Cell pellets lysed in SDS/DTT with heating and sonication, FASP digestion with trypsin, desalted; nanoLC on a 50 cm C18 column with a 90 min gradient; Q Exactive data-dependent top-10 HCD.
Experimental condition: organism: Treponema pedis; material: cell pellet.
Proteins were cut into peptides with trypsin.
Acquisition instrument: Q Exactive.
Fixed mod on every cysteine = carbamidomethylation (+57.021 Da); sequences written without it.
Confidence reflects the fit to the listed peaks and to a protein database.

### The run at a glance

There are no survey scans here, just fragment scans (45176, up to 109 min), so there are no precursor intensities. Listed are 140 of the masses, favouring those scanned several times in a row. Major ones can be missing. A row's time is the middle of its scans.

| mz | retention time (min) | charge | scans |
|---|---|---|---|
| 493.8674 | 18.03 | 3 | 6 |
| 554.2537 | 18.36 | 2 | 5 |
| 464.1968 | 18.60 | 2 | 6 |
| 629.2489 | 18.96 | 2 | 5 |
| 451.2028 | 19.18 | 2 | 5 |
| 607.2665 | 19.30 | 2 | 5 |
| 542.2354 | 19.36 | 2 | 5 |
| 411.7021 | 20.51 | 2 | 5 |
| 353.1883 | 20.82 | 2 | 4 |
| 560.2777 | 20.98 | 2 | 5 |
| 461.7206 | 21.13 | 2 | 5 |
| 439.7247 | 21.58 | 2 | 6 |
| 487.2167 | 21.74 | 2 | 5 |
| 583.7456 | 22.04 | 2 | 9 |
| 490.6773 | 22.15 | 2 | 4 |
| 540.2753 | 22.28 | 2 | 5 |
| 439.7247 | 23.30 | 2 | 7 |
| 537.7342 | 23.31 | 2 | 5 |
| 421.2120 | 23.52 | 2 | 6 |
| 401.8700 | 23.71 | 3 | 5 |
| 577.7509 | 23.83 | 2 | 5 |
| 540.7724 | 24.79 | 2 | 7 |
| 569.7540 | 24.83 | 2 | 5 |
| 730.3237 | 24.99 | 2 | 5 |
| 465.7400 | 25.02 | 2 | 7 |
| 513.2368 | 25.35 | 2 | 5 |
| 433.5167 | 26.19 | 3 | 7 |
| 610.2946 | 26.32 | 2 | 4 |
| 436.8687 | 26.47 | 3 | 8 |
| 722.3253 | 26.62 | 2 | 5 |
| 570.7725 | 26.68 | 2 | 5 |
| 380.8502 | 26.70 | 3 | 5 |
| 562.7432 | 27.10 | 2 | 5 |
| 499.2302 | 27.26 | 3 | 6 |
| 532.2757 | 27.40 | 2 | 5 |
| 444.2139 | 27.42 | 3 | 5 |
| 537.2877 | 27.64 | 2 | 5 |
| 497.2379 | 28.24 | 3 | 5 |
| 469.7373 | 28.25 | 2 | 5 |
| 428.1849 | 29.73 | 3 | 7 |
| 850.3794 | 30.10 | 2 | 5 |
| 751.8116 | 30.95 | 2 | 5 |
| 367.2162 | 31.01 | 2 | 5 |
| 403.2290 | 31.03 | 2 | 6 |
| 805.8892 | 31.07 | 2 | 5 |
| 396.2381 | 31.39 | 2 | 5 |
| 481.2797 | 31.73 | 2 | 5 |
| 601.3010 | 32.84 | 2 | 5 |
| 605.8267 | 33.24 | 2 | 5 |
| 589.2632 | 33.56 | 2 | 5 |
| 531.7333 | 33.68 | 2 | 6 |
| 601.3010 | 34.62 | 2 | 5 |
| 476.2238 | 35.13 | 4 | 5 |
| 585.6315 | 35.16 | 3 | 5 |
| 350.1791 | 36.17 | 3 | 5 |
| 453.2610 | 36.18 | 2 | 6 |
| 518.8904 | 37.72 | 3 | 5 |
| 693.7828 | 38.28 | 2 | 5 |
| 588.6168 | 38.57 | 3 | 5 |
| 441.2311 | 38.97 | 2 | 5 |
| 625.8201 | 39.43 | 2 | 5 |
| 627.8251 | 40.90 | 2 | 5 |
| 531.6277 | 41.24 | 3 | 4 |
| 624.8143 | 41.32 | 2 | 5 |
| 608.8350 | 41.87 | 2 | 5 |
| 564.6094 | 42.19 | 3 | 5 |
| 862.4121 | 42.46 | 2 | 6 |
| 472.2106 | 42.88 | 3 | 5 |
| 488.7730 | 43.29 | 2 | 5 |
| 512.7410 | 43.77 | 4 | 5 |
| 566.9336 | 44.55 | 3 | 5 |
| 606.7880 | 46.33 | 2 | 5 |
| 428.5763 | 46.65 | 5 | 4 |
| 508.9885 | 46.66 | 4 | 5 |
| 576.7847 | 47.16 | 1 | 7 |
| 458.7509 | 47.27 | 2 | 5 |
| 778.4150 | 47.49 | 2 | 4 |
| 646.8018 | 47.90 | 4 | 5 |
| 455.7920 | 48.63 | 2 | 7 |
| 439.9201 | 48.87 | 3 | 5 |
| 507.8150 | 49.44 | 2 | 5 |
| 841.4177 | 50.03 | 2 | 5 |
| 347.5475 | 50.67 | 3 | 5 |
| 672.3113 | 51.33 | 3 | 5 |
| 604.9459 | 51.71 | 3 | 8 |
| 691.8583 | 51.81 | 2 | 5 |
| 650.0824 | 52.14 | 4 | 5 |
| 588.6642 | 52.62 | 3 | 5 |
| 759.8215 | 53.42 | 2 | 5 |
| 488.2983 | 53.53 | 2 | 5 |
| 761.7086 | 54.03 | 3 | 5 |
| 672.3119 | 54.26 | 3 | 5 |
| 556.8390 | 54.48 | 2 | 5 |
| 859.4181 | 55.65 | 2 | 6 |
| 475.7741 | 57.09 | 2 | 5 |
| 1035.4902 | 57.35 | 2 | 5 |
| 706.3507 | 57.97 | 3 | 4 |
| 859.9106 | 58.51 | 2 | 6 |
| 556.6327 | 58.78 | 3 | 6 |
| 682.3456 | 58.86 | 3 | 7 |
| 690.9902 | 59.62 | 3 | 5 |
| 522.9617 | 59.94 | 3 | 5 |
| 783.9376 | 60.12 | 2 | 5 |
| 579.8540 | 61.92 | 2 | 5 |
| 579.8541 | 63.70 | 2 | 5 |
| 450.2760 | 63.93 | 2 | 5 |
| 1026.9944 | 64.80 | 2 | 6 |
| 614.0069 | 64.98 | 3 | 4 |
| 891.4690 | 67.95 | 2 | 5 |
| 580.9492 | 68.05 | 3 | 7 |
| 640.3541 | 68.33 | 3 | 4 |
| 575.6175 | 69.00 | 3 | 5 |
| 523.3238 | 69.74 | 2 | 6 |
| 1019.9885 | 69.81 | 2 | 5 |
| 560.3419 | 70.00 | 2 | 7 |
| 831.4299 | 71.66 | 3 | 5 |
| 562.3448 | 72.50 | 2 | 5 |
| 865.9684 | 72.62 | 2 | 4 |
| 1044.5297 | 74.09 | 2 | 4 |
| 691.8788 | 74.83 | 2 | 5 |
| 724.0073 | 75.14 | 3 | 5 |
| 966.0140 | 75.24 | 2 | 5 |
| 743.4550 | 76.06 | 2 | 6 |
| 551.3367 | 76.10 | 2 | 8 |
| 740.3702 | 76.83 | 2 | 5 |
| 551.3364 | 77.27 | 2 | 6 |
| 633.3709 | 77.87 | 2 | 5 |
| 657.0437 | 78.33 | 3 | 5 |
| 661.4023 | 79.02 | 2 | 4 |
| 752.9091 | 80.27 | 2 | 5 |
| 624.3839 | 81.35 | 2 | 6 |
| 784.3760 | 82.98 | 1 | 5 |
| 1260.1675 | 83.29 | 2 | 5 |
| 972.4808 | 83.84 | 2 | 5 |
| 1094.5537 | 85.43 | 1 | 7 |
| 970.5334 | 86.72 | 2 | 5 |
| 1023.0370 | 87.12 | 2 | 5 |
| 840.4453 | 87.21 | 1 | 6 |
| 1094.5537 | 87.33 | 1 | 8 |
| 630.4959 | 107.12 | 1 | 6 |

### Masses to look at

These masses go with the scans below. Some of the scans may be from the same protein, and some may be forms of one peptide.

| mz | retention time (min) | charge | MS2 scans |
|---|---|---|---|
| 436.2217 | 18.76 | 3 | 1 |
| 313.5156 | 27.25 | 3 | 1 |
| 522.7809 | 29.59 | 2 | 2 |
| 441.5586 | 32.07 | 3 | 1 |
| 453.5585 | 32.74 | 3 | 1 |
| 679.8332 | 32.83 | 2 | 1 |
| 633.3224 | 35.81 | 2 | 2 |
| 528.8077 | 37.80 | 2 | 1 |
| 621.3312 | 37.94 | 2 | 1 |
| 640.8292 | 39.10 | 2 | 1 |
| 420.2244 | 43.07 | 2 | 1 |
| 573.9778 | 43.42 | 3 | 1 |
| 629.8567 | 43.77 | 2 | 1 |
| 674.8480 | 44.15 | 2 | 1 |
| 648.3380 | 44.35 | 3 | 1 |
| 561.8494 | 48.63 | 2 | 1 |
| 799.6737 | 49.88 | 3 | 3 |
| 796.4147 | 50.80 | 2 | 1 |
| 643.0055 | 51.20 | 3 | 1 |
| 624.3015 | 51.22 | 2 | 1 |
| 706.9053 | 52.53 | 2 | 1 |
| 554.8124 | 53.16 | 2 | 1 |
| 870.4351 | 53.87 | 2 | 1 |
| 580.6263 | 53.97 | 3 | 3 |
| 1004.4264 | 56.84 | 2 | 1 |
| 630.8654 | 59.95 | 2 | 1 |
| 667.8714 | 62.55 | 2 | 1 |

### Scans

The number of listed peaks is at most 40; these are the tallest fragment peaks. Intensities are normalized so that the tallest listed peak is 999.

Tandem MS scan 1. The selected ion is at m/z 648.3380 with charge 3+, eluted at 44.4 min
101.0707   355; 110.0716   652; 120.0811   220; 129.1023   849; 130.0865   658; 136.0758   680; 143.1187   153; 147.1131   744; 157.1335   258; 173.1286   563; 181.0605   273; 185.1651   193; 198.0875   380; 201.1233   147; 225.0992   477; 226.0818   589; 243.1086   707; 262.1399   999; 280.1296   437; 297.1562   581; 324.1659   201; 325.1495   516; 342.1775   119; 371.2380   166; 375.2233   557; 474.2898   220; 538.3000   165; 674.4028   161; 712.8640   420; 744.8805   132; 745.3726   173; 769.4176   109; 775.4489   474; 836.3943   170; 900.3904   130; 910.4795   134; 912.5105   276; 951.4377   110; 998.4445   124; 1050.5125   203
Annotated peaks: y1 = 147.1131 | y2 = 262.1399 | y3 = 375.2233 | y4 = 474.2898 | y6 = 674.4028 | y7 = 775.4489 | y8 = 912.5105 | y14^2 = 744.8805 | b2 = 243.1086 | b3 = 342.1775 | y1-18 = 129.1023 | y1-17 = 130.0865 | b2-18 = 225.0992 | b2-17 = 226.0818 | b3-18 = 324.1659 | b3-17 = 325.1495 | b9-18 = 900.3904 | a1 = 101.0707 | internal LS-28 = 173.1286 | internal LS = 201.1233 | immonium H = 110.0716
Peptide call: QNVLSGM[Oxidation]GDLHTSIVLDK
Estimated confidence: near certain
From: Elongation factor G (TPE_1984, S6A120, Treponema pedis)

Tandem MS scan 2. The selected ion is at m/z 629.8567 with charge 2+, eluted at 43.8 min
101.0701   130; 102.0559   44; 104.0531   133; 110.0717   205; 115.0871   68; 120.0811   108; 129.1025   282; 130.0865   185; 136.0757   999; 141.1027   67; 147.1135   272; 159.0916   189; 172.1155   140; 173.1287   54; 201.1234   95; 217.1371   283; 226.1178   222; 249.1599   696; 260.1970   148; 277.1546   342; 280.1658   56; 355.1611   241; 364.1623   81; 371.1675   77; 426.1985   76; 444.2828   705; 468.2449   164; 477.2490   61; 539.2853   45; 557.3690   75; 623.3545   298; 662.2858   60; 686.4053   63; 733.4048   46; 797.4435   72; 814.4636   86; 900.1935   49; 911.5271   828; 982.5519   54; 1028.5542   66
Annotated peaks: y1 = 147.1135 | y2 = 260.1970 | y4 = 444.2828 | y5 = 557.3690 | y6 = 686.4053 | y7 = 814.4636 | y8 = 911.5271 | y9 = 982.5519 | b2 = 277.1546 | y1-18 = 129.1025 | y1-17 = 130.0865 | y7-17 = 797.4435 | a2 = 249.1599 | internal SI-28 = 173.1287 | internal SI = 201.1234 | internal PQ = 226.1178 | internal PQE = 355.1611 | internal APQE = 426.1985 | internal PQEI = 468.2449 | immonium Q = 101.0701 | immonium E = 102.0559 | immonium Y = 136.0757
Peptide call: LYAPQEIPSIK
Estimated confidence: near certain
From: V-type ATPase 116 kDa subunit (TPE_1523, S6A038, Treponema pedis)

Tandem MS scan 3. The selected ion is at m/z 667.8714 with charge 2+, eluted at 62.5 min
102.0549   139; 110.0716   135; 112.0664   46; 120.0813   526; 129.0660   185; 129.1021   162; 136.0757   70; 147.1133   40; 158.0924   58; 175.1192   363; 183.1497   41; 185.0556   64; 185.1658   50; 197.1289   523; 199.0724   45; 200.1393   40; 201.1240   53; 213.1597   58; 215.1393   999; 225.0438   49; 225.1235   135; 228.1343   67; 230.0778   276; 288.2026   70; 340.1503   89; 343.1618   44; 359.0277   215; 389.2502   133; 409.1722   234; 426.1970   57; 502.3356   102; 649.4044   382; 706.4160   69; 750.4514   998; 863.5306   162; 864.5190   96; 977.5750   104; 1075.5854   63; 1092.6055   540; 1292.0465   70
Annotated peaks: y1 = 175.1192 | y2 = 288.2026 | y3 = 389.2502 | y4 = 502.3356 | y5 = 649.4044 | y6 = 750.4514 | y7 = 863.5306 | y8 = 977.5750 | y9 = 1092.6055 | y1-17 = 158.0924 | y9-17 = 1075.5854 | b2-18 = 225.1235 | b3-18 = 340.1503 | a1 = 102.0549 | a2 = 215.1393 | internal NL-28 = 200.1393 | internal NL = 228.1343 | internal DN = 230.0778 | internal IDN = 343.1618 | immonium F = 120.0813
Peptide call: EIDNLTFLTLR
Estimated confidence: near certain
From: V-type ATPase 116 kDa subunit (TPE_1523, S6A038, Treponema pedis)

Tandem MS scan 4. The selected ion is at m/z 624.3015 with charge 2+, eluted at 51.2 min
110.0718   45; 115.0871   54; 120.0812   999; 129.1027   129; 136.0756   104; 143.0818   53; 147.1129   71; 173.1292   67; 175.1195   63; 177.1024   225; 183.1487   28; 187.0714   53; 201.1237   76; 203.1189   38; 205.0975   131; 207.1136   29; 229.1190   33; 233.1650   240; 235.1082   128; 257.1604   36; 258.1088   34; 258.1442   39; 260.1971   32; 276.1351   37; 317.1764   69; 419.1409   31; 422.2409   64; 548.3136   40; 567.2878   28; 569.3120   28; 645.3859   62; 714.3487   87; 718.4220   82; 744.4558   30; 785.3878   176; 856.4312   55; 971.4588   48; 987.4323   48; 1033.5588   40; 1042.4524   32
Annotated peaks: y1 = 147.1129 | y3 = 422.2409 | y4 = 569.3120 | y6 = 785.3878 | y8 = 987.4323 | y1-18 = 129.1027 | y2-18 = 257.1604 | y2-17 = 258.1442 | a2 = 233.1650 | internal FS-28 = 207.1136 | internal FS = 235.1082 | internal SDTD = 419.1409 | immonium F = 120.0812
Peptide call: IFSDTDFFQK
Estimated confidence: near certain
From: V-type ATPase 116 kDa subunit (TPE_1523, S6A038, Treponema pedis)
Likely co-fragmented peptide: GFADAAFASFSR/2 at m/z 623.80, with y1 = 175.1195 | b2 = 205.0975 | b3 = 276.1351 | y5 = 567.2878 | y8 = 856.4312 | y9 = 971.4588

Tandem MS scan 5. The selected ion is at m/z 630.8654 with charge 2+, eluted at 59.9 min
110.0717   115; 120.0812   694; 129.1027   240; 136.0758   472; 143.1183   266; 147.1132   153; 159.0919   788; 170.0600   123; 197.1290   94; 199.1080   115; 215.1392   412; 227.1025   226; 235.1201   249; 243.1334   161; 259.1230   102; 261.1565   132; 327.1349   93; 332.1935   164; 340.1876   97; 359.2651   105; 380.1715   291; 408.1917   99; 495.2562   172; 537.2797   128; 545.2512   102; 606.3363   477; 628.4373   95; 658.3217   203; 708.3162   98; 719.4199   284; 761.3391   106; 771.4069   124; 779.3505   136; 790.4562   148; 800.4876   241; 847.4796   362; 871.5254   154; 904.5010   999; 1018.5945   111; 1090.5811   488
Annotated peaks: y1 = 147.1132 | y3 = 359.2651 | y6 = 628.4373 | y8 = 800.4876 | y9 = 871.5254 | y10 = 1018.5945 | b2 = 243.1334 | y1-18 = 129.1027 | a2 = 215.1392 | immonium F = 120.0812
Peptide call: ELFAGDIGVLVK
Estimated confidence: near certain
From: Elongation factor G (TPE_1984, S6A120, Treponema pedis)
Likely co-fragmented peptide: HPYFYAPELLYYANK/3 at m/z 630.32, with b2 = 235.1201 | y2 = 261.1565 | y3 = 332.1935 | y4 = 495.2562 | b4 = 545.2512 | y5 = 658.3217 | b5 = 708.3162 | y6 = 771.4069 | b6 = 779.3505

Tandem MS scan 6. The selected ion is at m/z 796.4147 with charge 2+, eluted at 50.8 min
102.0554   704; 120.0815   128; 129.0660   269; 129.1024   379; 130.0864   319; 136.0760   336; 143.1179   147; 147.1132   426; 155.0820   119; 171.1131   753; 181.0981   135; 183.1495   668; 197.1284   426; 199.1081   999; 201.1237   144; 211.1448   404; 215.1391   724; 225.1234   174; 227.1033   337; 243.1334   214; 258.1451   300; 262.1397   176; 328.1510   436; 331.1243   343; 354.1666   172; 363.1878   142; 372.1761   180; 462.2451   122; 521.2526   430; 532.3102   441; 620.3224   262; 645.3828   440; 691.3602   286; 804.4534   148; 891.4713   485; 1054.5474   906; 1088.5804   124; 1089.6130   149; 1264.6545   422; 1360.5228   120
Annotated peaks: y1 = 147.1132 | y2 = 262.1397 | y3 = 363.1878 | y5 = 521.2526 | y6 = 620.3224 | y7 = 691.3602 | y8 = 804.4534 | y9 = 891.4713 | y10 = 1054.5474 | y12 = 1264.6545 | b2 = 199.1081 | b3 = 328.1510 | y1-18 = 129.1024 | y1-17 = 130.0864 | b2-18 = 181.0981 | a2 = 171.1131 | internal PI-28 = 183.1495 | internal SL = 201.1237 | internal PI = 211.1448 | internal PE = 227.1033 | internal AVS = 258.1451 | immonium E = 102.0554 | immonium Y = 136.0760
Peptide call: TPEPIYSLAVSATDK
Estimated confidence: near certain
From: Elongation factor G (TPE_1984, S6A120, Treponema pedis)

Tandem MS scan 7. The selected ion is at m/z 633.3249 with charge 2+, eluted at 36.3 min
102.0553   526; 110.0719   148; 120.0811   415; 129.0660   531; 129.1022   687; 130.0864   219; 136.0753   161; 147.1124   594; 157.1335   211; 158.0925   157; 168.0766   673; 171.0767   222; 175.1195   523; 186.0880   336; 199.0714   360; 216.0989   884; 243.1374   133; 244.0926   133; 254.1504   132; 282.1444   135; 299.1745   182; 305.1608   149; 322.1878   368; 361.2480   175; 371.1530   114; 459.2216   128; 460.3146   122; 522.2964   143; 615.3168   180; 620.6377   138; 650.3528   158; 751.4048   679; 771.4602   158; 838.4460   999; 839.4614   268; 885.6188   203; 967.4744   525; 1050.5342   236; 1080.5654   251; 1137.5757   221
Annotated peaks: y1 = 175.1195 | y2 = 322.1878 | y4 = 522.2964 | y5 = 650.3528 | y6 = 751.4048 | y7 = 838.4460 | y8 = 967.4744 | y9 = 1080.5654 | y10 = 1137.5757 | b2 = 186.0880 | b3 = 299.1745 | y2-17 = 305.1608 | b2-18 = 168.0766 | b3-17 = 282.1444 | a2 = 158.0925 | immonium E = 102.0553 | immonium F = 120.0811
Peptide call: QGLESTQTVFR
Estimated confidence: very likely
From: V-type ATPase 116 kDa subunit (TPE_1523, S6A038, Treponema pedis)

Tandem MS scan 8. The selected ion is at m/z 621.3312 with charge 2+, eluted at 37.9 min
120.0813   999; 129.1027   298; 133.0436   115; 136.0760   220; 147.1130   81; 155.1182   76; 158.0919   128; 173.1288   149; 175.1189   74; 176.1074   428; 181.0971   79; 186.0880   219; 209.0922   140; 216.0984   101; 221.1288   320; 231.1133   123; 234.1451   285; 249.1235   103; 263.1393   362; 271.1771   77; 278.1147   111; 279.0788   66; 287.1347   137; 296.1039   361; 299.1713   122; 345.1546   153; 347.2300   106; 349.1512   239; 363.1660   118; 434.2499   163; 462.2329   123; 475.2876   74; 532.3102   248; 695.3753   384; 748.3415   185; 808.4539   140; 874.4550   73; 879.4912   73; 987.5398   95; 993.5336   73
Annotated peaks: y1 = 147.1130 | y2 = 234.1451 | y3 = 347.2300 | y5 = 475.2876 | y6 = 532.3102 | y7 = 695.3753 | y8 = 808.4539 | y9 = 879.4912 | y10 = 993.5336 | b2 = 249.1235 | b3 = 363.1660 | y1-18 = 129.1027 | b2-18 = 231.1133 | b3-18 = 345.1546 | a2 = 221.1288 | internal NA-28 = 158.0919 | internal NA = 186.0880 | internal TN = 216.0984 | internal YGG = 278.1147 | internal TNA = 287.1347 | internal NAI = 299.1713 | internal YGGA = 349.1512 | internal NAIY = 462.2329 | immonium F = 120.0813 | immonium Y = 136.0760
Peptide call: FTNAIYGGAISK
Estimated confidence: near certain
From: Elongation factor G (TPE_1984, S6A120, Treponema pedis)

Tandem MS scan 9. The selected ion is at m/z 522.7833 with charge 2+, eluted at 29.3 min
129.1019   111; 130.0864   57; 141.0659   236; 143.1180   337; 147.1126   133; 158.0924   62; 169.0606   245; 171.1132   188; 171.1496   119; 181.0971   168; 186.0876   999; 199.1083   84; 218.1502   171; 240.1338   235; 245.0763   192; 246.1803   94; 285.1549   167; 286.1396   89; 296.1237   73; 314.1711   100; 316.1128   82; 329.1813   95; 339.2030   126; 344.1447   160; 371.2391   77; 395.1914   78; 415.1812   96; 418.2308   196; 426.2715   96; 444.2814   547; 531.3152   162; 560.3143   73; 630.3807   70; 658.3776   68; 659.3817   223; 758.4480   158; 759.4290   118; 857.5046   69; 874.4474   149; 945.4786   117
Annotated peaks: no assignments
Peptide call: unknown

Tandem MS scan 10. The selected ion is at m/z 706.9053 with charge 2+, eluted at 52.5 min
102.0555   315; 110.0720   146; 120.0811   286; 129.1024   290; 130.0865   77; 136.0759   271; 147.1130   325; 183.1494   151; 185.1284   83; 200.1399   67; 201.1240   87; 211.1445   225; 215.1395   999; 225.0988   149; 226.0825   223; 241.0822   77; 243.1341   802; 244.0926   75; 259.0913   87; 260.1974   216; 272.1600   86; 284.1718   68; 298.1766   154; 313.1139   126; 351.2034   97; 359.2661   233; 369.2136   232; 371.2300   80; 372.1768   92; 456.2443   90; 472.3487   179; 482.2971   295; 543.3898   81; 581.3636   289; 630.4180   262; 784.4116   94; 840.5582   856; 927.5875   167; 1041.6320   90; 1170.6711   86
Annotated peaks: y1 = 147.1130 | y2 = 260.1974 | y3 = 359.2661 | y4 = 472.3487 | y5 = 543.3898 | y6 = 630.4180 | y8 = 840.5582 | y9 = 927.5875 | y10 = 1041.6320 | y11 = 1170.6711 | b2 = 243.1341 | b3 = 372.1768 | y1-18 = 129.1024 | y1-17 = 130.0865 | a2 = 215.1395 | internal PL-28 = 183.1494 | internal AI = 185.1284 | internal LS = 201.1240 | internal PL = 211.1445 | internal EN-18 = 226.0825 | internal EE-18 = 241.0822 | internal EN = 244.0926 | internal EE = 259.0913 | internal LSA = 272.1600 | internal SPL = 298.1766 | internal PLSA = 369.2136 | internal SAIV = 371.2300 | internal PLSAI = 482.2971 | internal PLSAIV = 581.3636 | immonium E = 102.0555
Peptide call: LEENSPLSAIVIK
Estimated confidence: near certain
From: Elongation factor G (TPE_1984, S6A120, Treponema pedis)

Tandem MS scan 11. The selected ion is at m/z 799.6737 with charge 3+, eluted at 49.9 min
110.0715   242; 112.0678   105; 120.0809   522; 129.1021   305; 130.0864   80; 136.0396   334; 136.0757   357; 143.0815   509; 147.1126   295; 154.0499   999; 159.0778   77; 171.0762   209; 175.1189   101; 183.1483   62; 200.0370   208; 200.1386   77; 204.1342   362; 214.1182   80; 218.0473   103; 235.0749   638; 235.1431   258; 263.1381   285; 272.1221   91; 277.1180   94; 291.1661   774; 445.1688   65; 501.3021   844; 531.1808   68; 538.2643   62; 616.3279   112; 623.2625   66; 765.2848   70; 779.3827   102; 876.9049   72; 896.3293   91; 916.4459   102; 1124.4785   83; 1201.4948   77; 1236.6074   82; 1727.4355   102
Annotated peaks: y1 = 147.1126 | y2 = 204.1342 | y3 = 291.1661 | y5 = 501.3021 | y6 = 616.3279 | y8 = 916.4459 | b2 = 235.0749 | y1-18 = 129.1021 | y1-17 = 130.0864 | b2-64 = 171.0762 | b3-64 = 272.1221 | internal GT = 159.0778 | internal FE = 277.1180 | internal DHYD = 531.1808 | immonium H = 110.0715 | immonium F = 120.0809 | immonium Y = 136.0757
Peptide call: SM[Oxidation]TSGTGSFEMSFDHYDPISGK
Estimated confidence: very likely
From: Elongation factor G (TPE_1984, S6A120, Treponema pedis)

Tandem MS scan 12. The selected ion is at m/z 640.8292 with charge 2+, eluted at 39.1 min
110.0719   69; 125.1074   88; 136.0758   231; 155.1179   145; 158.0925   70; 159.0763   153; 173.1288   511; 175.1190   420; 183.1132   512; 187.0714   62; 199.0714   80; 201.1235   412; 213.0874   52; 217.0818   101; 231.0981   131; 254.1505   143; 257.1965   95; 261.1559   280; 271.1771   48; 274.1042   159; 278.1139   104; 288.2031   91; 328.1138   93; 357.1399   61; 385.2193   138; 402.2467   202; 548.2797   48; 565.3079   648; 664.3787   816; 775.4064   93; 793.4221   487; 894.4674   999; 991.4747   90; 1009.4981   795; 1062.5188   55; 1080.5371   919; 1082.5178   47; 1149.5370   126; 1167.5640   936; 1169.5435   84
Annotated peaks: y1 = 175.1190 | y2 = 288.2031 | y3 = 402.2467 | y4 = 565.3079 | y5 = 664.3787 | y6 = 793.4221 | y7 = 894.4674 | y8 = 1009.4981 | y9 = 1080.5371 | y10 = 1167.5640 | b2 = 201.1235 | y1-17 = 158.0925 | y2-17 = 271.1771 | y3-17 = 385.2193 | y4-17 = 548.2797 | y6-18 = 775.4064 | y9-18 = 1062.5188 | b2-18 = 183.1132 | b3-18 = 254.1505 | a2 = 173.1288 | internal SA = 159.0763 | internal AD = 187.0714 | internal DT-18 = 199.0714 | internal TE-18 = 213.0874 | internal DT = 217.0818 | internal TE = 231.0981 | internal SAD = 274.1042 | internal YN = 278.1139 | immonium Y = 136.0758
Peptide call: LSADTEVYNLR
Estimated confidence: near certain
From: Elongation factor G (TPE_1984, S6A120, Treponema pedis)

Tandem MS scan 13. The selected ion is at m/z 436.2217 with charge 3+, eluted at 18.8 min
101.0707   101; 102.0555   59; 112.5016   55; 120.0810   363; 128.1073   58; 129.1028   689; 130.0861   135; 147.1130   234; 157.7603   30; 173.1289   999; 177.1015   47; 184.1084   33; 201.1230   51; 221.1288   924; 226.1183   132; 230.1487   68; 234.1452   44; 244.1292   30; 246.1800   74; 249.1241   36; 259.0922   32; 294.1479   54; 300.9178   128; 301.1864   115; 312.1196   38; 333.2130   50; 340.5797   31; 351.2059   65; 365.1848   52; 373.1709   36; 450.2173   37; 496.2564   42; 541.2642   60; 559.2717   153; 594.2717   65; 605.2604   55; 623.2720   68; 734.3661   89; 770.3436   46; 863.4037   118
Annotated peaks: y1 = 147.1130 | y2 = 246.1800 | y3 = 333.2130 | y7 = 734.3661 | y8 = 863.4037 | y9^2 = 496.2564 | b2 = 201.1230 | y1-18 = 129.1028 | y1-17 = 130.0861 | a2 = 173.1289 | internal DKE = 373.1709 | immonium E = 102.0555
Peptide call: SIDKEGNETSVK
Estimated confidence: near certain
From: Elongation factor G (TPE_1984, S6A120, Treponema pedis)

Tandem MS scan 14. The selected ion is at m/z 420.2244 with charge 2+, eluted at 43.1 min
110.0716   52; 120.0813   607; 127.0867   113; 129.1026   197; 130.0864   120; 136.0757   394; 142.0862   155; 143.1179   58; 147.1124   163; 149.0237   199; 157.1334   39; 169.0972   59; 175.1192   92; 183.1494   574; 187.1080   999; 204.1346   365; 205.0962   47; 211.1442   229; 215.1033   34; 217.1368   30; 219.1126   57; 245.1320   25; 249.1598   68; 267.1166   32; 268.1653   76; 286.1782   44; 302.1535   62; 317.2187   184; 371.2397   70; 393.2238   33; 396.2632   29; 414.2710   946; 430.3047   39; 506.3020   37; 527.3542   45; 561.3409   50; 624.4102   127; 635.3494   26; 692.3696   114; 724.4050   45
Annotated peaks: y1 = 175.1192 | y3 = 393.2238 | y4 = 506.3020 | y5 = 635.3494 | y6 = 692.3696 | b2 = 205.0962 | immonium F = 120.0813
Peptide call: FGEIFAR
Estimated confidence: very likely
From: V-type ATPase 116 kDa subunit (TPE_1523, S6A038, Treponema pedis)
Likely co-fragmented peptide: DVPLPLGK/2 at m/z 419.76, with y1 = 147.1124 | y2 = 204.1346 | b2 = 215.1033 | y3 = 317.2187 | y4 = 414.2710 | y5 = 527.3542 | y6 = 624.4102

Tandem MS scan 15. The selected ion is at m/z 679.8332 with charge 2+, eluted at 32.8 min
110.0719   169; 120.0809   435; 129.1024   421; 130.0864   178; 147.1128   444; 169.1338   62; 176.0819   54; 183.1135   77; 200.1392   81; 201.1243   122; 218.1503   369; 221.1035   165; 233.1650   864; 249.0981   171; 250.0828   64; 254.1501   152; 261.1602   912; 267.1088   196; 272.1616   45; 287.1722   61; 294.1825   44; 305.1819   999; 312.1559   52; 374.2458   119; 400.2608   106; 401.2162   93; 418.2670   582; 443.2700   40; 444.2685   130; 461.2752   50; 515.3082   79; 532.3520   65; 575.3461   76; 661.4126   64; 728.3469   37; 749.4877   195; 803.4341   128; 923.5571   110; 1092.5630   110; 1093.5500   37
Annotated peaks: y1 = 147.1128 | y2 = 294.1825 | y10 = 1092.5630 | b2 = 267.1088 | y1-18 = 129.1024 | y1-17 = 130.0864 | y4-17 = 461.2752 | b2-18 = 249.0981 | internal PVD = 312.1559 | immonium H = 110.0719 | immonium F = 120.0809
Peptide call: EHPVDSSELAFK
Estimated confidence: very likely
From: Elongation factor G (TPE_1984, S6A120, Treponema pedis)

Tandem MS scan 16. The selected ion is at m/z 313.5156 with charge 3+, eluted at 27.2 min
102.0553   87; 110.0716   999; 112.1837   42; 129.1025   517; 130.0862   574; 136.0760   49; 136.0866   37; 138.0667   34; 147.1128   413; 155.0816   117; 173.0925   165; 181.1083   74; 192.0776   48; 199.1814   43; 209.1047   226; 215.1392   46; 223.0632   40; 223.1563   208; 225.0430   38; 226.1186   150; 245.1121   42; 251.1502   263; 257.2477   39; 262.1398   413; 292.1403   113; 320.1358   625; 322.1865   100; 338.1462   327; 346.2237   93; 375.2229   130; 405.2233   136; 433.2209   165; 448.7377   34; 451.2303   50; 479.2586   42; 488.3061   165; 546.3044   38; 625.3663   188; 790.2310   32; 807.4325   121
Annotated peaks: y1 = 147.1128 | y2 = 262.1398 | y3 = 375.2229 | y4 = 488.3061 | y5 = 625.3663 | b4 = 451.2303 | b4^2 = 226.1186 | y1-18 = 129.1025 | y1-17 = 130.0862 | y2-17 = 245.1121 | y7-18 = 807.4325 | b4-18 = 433.2209 | b5-18 = 546.3044 | a2 = 215.1392 | internal AH-28 = 181.1083 | internal AH = 209.1047 | internal HL-28 = 223.1563 | internal HL = 251.1502 | internal EAH-18 = 320.1358 | internal AHL = 322.1865 | internal EAH = 338.1462 | internal HLID = 479.2586 | immonium E = 102.0553 | immonium H = 110.0716
Peptide call: IEAHLIDK
Estimated confidence: near certain
From: Methyl-accepting chemotaxis protein (HMPREF9195_02195, A0AA87NPN1, Treponema medium)

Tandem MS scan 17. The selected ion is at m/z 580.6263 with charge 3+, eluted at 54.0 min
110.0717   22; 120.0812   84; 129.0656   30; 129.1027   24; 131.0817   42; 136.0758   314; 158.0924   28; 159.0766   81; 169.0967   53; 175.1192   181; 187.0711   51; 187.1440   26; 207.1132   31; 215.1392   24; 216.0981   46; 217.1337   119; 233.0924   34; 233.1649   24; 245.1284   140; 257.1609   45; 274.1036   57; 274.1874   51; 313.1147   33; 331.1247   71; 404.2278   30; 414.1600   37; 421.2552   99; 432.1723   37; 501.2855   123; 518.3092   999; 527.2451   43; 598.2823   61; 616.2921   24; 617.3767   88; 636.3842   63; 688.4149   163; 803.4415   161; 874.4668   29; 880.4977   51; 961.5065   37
Annotated peaks: y1 = 175.1192 | y2 = 274.1874 | y3 = 421.2552 | y4 = 518.3092 | y5 = 617.3767 | y6 = 688.4149 | y7 = 803.4415 | y9 = 961.5065 | b2 = 216.0981 | b3 = 331.1247 | b4 = 432.1723 | b6 = 616.2921 | y1-17 = 158.0924 | y2-17 = 257.1609 | y3-17 = 404.2278 | y4-17 = 501.2855 | b3-18 = 313.1147 | b4-18 = 414.1600 | b5-18 = 527.2451 | b6-18 = 598.2823 | internal SA-28 = 131.0817 | internal SA = 159.0766 | internal AD = 187.0711 | internal TL-28 = 187.1440 | internal TL = 215.1392 | internal PF-28 = 217.1337 | internal PF = 245.1284 | internal SAD = 274.1036 | immonium F = 120.0812 | immonium Y = 136.0758
Peptide call: TNDTLAYSADAVPFVR
Estimated confidence: near certain
From: Elongation factor G (TPE_1984, S6A120, Treponema pedis)

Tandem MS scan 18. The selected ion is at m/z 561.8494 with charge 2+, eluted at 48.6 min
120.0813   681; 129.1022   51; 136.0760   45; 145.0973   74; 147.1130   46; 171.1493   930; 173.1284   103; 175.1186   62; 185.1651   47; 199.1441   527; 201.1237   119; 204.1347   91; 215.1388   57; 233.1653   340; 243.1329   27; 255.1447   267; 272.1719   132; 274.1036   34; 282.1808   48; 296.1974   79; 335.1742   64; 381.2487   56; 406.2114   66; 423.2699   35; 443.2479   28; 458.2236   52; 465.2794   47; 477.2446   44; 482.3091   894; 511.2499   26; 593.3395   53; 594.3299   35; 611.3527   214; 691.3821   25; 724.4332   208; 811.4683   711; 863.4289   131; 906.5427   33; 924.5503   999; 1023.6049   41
Annotated peaks: y1 = 175.1186 | y2 = 272.1719 | y4 = 482.3091 | y5 = 611.3527 | y6 = 724.4332 | y7 = 811.4683 | y8 = 924.5503 | b2 = 199.1441 | y2-17 = 255.1447 | y4-17 = 465.2794 | y5-18 = 593.3395 | y5-17 = 594.3299 | y8-18 = 906.5427 | b4-18 = 381.2487 | a2 = 171.1493 | internal LS-28 = 173.1284 | internal LS = 201.1237 | internal IE-28 = 215.1388 | internal IE = 243.1329 | internal LSIE = 443.2479
Peptide call: VVLSIEPLPR
Estimated confidence: near certain
From: Elongation factor G (TPE_1984, S6A120, Treponema pedis)
Likely co-fragmented peptide: FIGDTLAAMGK/2 at m/z 562.30, with y1 = 147.1130 | y2 = 204.1347 | y3 = 335.1742 | y4 = 406.2114 | y7 = 691.3821 | y9 = 863.4289

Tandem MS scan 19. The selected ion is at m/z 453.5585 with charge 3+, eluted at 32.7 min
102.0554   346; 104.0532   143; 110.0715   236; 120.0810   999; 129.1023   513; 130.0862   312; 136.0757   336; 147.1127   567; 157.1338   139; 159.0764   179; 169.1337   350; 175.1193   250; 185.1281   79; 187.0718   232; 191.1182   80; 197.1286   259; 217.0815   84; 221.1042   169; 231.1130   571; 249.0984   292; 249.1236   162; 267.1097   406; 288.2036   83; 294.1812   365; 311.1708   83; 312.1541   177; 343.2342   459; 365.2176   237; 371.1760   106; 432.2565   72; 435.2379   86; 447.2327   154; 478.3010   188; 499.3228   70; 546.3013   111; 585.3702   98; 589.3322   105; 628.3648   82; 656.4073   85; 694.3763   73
Same neutral mass as scan 15, at another charge and at about the same time. The peaks in common include scan 15's b2, y1 and y2.
Annotated peaks: y1 = 147.1127 | y2 = 294.1812 | y3 = 365.2176 | y4 = 478.3010 | y6 = 694.3763 | b2 = 267.1097 | y1-18 = 129.1023 | y1-17 = 130.0862 | y5-18 = 589.3322 | b2-18 = 249.0984 | a1 = 102.0554 | internal LA-28 = 157.1338 | internal PV-28 = 169.1337 | internal LA = 185.1281 | internal PV = 197.1286 | internal SE = 217.0815 | internal PVD = 312.1541 | immonium H = 110.0715 | immonium F = 120.0810
Peptide call: EHPVDSSELAFK
Estimated confidence: near certain
From: Elongation factor G (TPE_1984, S6A120, Treponema pedis)

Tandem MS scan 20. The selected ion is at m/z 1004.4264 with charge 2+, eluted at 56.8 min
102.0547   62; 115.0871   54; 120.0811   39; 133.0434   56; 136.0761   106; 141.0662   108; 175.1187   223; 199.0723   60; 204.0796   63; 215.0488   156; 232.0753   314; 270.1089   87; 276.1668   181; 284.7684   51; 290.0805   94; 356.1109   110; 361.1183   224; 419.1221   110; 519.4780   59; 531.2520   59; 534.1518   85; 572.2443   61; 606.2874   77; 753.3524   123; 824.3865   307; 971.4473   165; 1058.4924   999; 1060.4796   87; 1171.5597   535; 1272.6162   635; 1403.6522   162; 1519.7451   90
Annotated peaks: y1 = 175.1187 | y2 = 276.1668 | y5 = 606.2874 | y6 = 753.3524 | y7 = 824.3865 | y8 = 971.4473 | y9 = 1058.4924 | y10 = 1171.5597 | y11 = 1272.6162 | y12 = 1403.6522 | b2 = 232.0753 | b3 = 361.1183 | a2 = 204.0796 | internal CE = 290.0805 | internal CEE = 419.1221 | internal CEED = 534.1518 | immonium E = 102.0547 | immonium F = 120.0811 | immonium C(cam) = 133.0434
Peptide call: ACEEDMTLSFAFNSETR
Estimated confidence: near certain
From: Elongation factor G (TPE_1984, S6A120, Treponema pedis)

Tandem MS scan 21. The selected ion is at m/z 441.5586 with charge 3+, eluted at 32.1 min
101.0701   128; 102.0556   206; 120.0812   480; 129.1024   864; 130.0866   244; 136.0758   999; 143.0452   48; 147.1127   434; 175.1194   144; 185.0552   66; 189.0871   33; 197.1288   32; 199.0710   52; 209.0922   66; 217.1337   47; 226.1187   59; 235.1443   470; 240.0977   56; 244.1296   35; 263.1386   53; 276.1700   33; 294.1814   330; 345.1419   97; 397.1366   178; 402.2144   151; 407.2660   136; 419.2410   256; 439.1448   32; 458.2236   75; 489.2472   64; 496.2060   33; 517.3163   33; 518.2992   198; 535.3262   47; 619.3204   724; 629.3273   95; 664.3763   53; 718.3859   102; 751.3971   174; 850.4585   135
Annotated peaks: y1 = 147.1127 | y2 = 294.1814 | y3 = 407.2660 | y4 = 535.3262 | y5 = 664.3763 | y6 = 751.3971 | y7 = 850.4585 | y1-18 = 129.1024 | y1-17 = 130.0866 | y2-18 = 276.1700 | y4-18 = 517.3163 | y4-17 = 518.2992 | internal SEQ = 345.1419 | internal DDKV = 458.2236 | immonium Q = 101.0701 | immonium E = 102.0556 | immonium F = 120.0812
Peptide call: NDDKVSEQLFK
Estimated confidence: near certain
From: Elongation factor G (TPE_1984, S6A120, Treponema pedis)

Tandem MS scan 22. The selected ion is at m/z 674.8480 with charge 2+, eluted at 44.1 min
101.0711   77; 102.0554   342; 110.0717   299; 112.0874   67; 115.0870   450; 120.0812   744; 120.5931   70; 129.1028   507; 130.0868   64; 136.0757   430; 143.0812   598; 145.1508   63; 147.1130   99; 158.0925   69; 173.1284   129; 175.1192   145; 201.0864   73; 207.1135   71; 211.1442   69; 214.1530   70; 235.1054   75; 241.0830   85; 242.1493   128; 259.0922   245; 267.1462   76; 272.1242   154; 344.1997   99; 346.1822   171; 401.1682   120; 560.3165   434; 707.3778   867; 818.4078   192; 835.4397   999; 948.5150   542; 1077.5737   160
Annotated peaks: y1 = 175.1192 | y3 = 346.1822 | y5 = 560.3165 | y6 = 707.3778 | y7 = 835.4397 | y8 = 948.5150 | y9 = 1077.5737 | b2 = 143.0812 | b3 = 272.1242 | b4 = 401.1682 | y1-17 = 158.0925 | y7-17 = 818.4078 | a2 = 115.0870 | internal AE = 201.0864 | internal LQ-28 = 214.1530 | internal EE-18 = 241.0830 | internal LQ = 242.1493 | internal EE = 259.0922 | immonium Q = 101.0711 | immonium E = 102.0554 | immonium R-17 = 112.0874 | immonium F = 120.0812
Peptide call: AAEELQFTIGNR
Estimated confidence: near certain
From: V-type ATPase 116 kDa subunit (TPE_1523, S6A038, Treponema pedis)

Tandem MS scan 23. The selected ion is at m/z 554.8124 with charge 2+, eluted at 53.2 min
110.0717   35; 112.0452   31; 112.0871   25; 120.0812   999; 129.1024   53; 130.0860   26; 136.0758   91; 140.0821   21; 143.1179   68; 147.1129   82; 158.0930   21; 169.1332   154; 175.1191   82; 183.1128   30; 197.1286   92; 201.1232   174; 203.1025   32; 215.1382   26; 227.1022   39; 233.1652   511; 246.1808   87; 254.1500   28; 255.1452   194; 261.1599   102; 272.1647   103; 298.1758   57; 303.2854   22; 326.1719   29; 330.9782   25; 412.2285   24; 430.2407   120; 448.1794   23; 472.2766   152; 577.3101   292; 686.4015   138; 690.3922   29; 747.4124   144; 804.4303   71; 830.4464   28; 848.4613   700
Annotated peaks: y1 = 175.1191 | y4 = 430.2407 | y5 = 577.3101 | y6 = 690.3922 | y7 = 747.4124 | y8 = 848.4613 | b2 = 261.1599 | y1-17 = 158.0930 | y2-17 = 255.1452 | y4-18 = 412.2285 | y8-18 = 830.4464 | y9-18^2 = 472.2766 | a2 = 233.1652 | internal IT-18 = 197.1286 | internal IT = 215.1382 | immonium R-17 = 112.0871 | immonium F = 120.0812
Peptide call: FITGLFGTPR
Estimated confidence: near certain
From: V-type ATPase 116 kDa subunit (TPE_1523, S6A038, Treponema pedis)

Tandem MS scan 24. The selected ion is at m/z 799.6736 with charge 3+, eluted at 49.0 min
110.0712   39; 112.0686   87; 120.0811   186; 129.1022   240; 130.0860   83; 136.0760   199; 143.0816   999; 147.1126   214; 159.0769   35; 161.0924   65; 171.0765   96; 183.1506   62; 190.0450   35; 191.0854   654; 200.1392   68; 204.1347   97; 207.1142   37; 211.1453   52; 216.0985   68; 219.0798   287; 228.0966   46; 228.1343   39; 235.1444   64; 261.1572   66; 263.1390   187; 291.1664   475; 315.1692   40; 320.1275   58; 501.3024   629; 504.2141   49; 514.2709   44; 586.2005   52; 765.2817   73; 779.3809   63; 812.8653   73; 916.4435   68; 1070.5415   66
Same precursor as scan 11. A modification may sit on another residue here, which would move the fragments between the two sites. Recurring here: scan 11's y1, y2, y3, y5 and y8.
Annotated peaks: y1 = 147.1126 | y2 = 204.1347 | y3 = 291.1664 | y5 = 501.3024 | y8 = 916.4435 | b2 = 219.0798 | b3 = 320.1275 | y1-18 = 129.1022 | y1-17 = 130.0860 | a2 = 191.0854 | internal GT = 159.0769 | internal PI-28 = 183.1506 | internal PI = 211.1453 | internal GTG = 216.0985 | immonium H = 110.0712 | immonium F = 120.0811 | immonium Y = 136.0760
Peptide call: SMTSGTGSFEM[Oxidation]SFDHYDPISGK
Estimated confidence: very likely
From: Elongation factor G (TPE_1984, S6A120, Treponema pedis)

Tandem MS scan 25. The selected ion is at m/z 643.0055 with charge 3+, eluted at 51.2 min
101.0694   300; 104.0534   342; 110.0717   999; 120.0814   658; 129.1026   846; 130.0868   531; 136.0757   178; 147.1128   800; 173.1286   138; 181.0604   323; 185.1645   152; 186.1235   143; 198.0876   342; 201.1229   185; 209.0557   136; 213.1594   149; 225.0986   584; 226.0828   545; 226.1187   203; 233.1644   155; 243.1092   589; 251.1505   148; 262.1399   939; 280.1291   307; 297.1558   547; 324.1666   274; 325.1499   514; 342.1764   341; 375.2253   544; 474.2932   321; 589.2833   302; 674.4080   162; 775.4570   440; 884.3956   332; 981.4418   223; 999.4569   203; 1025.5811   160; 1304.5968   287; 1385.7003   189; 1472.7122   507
Compared with scan 1, this peptide measures about 16.00 Da lighter. Shared peaks include scan 1's b2, b3, y1, y2, y3, y4, y6 and y7.
Annotated peaks: y1 = 147.1128 | y2 = 262.1399 | y3 = 375.2253 | y4 = 474.2932 | y6 = 674.4080 | y7 = 775.4570 | y13 = 1385.7003 | b2 = 243.1092 | b3 = 342.1764 | y1-18 = 129.1026 | y1-17 = 130.0868 | b2-18 = 225.0986 | b2-17 = 226.0828 | b3-18 = 324.1666 | b3-17 = 325.1499 | b9-18 = 884.3956 | a1 = 101.0694 | internal LS-28 = 173.1286 | internal VL-28 = 185.1645 | internal LS = 201.1229 | internal VL = 213.1594 | internal LH = 251.1505 | immonium M = 104.0534 | immonium H = 110.0717
Peptide call: QNVLSGMGDLHTSIVLDK
Estimated confidence: near certain
From: Elongation factor G (TPE_1984, S6A120, Treponema pedis)

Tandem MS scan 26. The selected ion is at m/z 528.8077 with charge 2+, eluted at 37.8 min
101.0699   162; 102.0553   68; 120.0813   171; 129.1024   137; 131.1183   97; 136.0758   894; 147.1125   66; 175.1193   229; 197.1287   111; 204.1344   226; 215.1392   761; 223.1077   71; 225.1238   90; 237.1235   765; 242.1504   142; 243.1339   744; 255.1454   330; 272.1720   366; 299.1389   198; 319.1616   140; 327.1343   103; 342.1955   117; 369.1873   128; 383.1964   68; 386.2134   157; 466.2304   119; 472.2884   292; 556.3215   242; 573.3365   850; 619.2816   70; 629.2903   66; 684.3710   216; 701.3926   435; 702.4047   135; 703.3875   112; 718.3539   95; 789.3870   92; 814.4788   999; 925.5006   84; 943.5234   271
Annotated peaks: y1 = 175.1193 | y2 = 272.1720 | y4 = 472.2884 | y5 = 573.3365 | y6 = 701.3926 | y7 = 814.4788 | y8 = 943.5234 | b2 = 243.1339 | y2-17 = 255.1454 | y6-17 = 684.3710 | y6-18^2 = 342.1955 | b2-18 = 225.1238 | a2 = 215.1392 | internal LQ = 242.1504 | immonium Q = 101.0699 | immonium E = 102.0553
Peptide call: IELQTSIPR
Estimated confidence: near certain
From: Elongation factor G (TPE_1984, S6A120, Treponema pedis)

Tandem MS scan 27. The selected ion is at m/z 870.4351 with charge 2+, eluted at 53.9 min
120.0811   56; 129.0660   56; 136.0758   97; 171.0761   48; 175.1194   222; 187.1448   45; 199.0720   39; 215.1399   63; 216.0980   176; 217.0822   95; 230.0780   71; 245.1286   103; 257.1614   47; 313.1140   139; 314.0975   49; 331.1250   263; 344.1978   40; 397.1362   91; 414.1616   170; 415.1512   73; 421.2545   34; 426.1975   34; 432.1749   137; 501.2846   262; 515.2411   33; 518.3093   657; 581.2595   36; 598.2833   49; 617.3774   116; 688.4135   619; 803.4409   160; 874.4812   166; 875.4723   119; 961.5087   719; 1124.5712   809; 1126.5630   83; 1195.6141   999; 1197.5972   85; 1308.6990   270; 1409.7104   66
Same neutral mass as scan 17, at another charge and at about the same time. The peaks in common include scan 17's b4, y1, y3, y4, y5, y6, y7 and y9.
Annotated peaks: y1 = 175.1194 | y3 = 421.2545 | y4 = 518.3093 | y5 = 617.3774 | y6 = 688.4135 | y7 = 803.4409 | y8 = 874.4812 | y9 = 961.5087 | y10 = 1124.5712 | y11 = 1195.6141 | y12 = 1308.6990 | b2 = 216.0980 | b3 = 331.1250 | b4 = 432.1749 | y2-17 = 257.1614 | y4-17 = 501.2846 | b2-17 = 199.0720 | b3-18 = 313.1140 | b3-17 = 314.0975 | b4-18 = 414.1616 | b4-17 = 415.1512 | b6-18 = 598.2833 | internal TL-28 = 187.1448 | internal TL = 215.1399 | internal DT = 217.0822 | internal ND = 230.0780 | internal PF = 245.1286 | internal VPF = 344.1978 | immonium F = 120.0811 | immonium Y = 136.0758
Peptide call: TNDTLAYSADAVPFVR
Estimated confidence: near certain
From: Elongation factor G (TPE_1984, S6A120, Treponema pedis)

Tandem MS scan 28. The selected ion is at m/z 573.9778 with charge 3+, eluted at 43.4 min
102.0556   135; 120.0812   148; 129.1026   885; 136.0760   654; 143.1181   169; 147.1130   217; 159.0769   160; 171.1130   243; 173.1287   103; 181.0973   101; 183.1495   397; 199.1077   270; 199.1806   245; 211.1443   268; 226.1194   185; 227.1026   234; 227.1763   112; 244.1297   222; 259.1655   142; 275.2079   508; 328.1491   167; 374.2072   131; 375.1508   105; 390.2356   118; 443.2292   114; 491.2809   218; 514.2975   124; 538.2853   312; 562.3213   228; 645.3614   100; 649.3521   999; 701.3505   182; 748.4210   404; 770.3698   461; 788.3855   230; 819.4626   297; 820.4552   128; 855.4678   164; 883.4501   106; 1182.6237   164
Compared with scan 6, this peptide measures about 128.10 Da heavier. Recurring here: that scan's b2, b3 and y1. Shifted by that mass: that scan's y2 to 390.2356 (y3 here), y3 to 491.2809 (y4 here), y5 to 649.3521 (y6 here), y6 to 748.4210 (y7 here), y7 to 819.4626 (y8 here).
Annotated peaks: y1 = 147.1130 | y2 = 275.2079 | y3 = 390.2356 | y4 = 491.2809 | y5 = 562.3213 | y6 = 649.3521 | y7 = 748.4210 | y8 = 819.4626 | y11 = 1182.6237 | b2 = 199.1077 | b3 = 328.1491 | b5 = 538.2853 | b6 = 701.3505 | b7 = 788.3855 | y1-18 = 129.1026 | b2-18 = 181.0973 | b7-18 = 770.3698 | b8-18 = 883.4501 | a2 = 171.1130 | internal SA = 159.0769 | internal PI-28 = 183.1495 | internal PI = 211.1443 | internal PE = 227.1026 | internal DK = 244.1297 | internal PIY = 374.2072 | internal SATD = 375.1508 | internal PIYSLA = 645.3614 | immonium E = 102.0556 | immonium Y = 136.0760
Peptide call: TPEPIYSLAVSATDKK
Estimated confidence: near certain
From: Elongation factor G (TPE_1984, S6A120, Treponema pedis)

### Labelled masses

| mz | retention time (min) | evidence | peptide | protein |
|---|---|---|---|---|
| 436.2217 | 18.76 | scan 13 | SIDKEGNETSVK | Elongation factor G (S6A120) |
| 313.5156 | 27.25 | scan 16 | IEAHLIDK | Methyl-accepting chemotaxis protein (A0AA87NPN1) |
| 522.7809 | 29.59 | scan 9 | unlabelled | - |
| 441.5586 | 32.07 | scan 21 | NDDKVSEQLFK | Elongation factor G (S6A120) |
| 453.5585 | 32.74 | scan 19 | EHPVDSSELAFK | Elongation factor G (S6A120) |
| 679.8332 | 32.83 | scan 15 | EHPVDSSELAFK | Elongation factor G (S6A120) |
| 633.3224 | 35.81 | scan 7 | QGLESTQTVFR | V-type ATPase 116 kDa subunit (S6A038) |
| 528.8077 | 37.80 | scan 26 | IELQTSIPR | Elongation factor G (S6A120) |
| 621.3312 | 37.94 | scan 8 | FTNAIYGGAISK | Elongation factor G (S6A120) |
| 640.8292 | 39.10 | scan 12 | LSADTEVYNLR | Elongation factor G (S6A120) |
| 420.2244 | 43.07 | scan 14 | FGEIFAR | V-type ATPase 116 kDa subunit (S6A038) |
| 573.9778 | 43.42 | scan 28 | TPEPIYSLAVSATDKK | Elongation factor G (S6A120) |
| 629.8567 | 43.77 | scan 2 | LYAPQEIPSIK | V-type ATPase 116 kDa subunit (S6A038) |
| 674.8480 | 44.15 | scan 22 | AAEELQFTIGNR | V-type ATPase 116 kDa subunit (S6A038) |
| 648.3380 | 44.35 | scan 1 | QNVLSGM[Oxidation]GDLHTSIVLDK | Elongation factor G (S6A120) |
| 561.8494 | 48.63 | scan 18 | VVLSIEPLPR | Elongation factor G (S6A120) |
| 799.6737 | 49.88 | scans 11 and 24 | SMTSGTGSFEM[Oxidation]SFDHYDPISGK | Elongation factor G (S6A120) |
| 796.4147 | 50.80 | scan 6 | TPEPIYSLAVSATDK | Elongation factor G (S6A120) |
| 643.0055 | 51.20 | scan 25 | QNVLSGMGDLHTSIVLDK | Elongation factor G (S6A120) |
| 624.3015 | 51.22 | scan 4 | IFSDTDFFQK | V-type ATPase 116 kDa subunit (S6A038) |
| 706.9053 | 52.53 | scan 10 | LEENSPLSAIVIK | Elongation factor G (S6A120) |
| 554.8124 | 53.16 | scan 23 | FITGLFGTPR | V-type ATPase 116 kDa subunit (S6A038) |
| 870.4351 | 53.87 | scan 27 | TNDTLAYSADAVPFVR | Elongation factor G (S6A120) |
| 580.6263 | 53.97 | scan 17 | TNDTLAYSADAVPFVR | Elongation factor G (S6A120) |
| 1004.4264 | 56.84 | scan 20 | ACEEDMTLSFAFNSETR | Elongation factor G (S6A120) |
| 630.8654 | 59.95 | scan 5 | ELFAGDIGVLVK | Elongation factor G (S6A120) |
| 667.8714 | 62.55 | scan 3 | EIDNLTFLTLR | V-type ATPase 116 kDa subunit (S6A038) |

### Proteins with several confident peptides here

- Scans 1, 5, 6, 8, 10, 11, 12, 13, 15, 17, 18, 19, 20, 21, 24, 25, 26, 27 and 28: 15 peptides of Elongation factor G (TPE_1984, S6A120, Treponema pedis). These scans cover residues 283-307, 327-337, 360-371, 377-392, 395-456, 463-471, 501-510, 516-527, 563-574 and 653-674 of its 692 residues.
- Scans 2, 3, 4, 7, 14, 22 and 23: 7 peptides of V-type ATPase 116 kDa subunit (TPE_1523, S6A038, Treponema pedis). These scans cover residues 50-56, 90-99, 130-140, 148-159, 260-270, 299-309 and 425-434 of its 658 residues.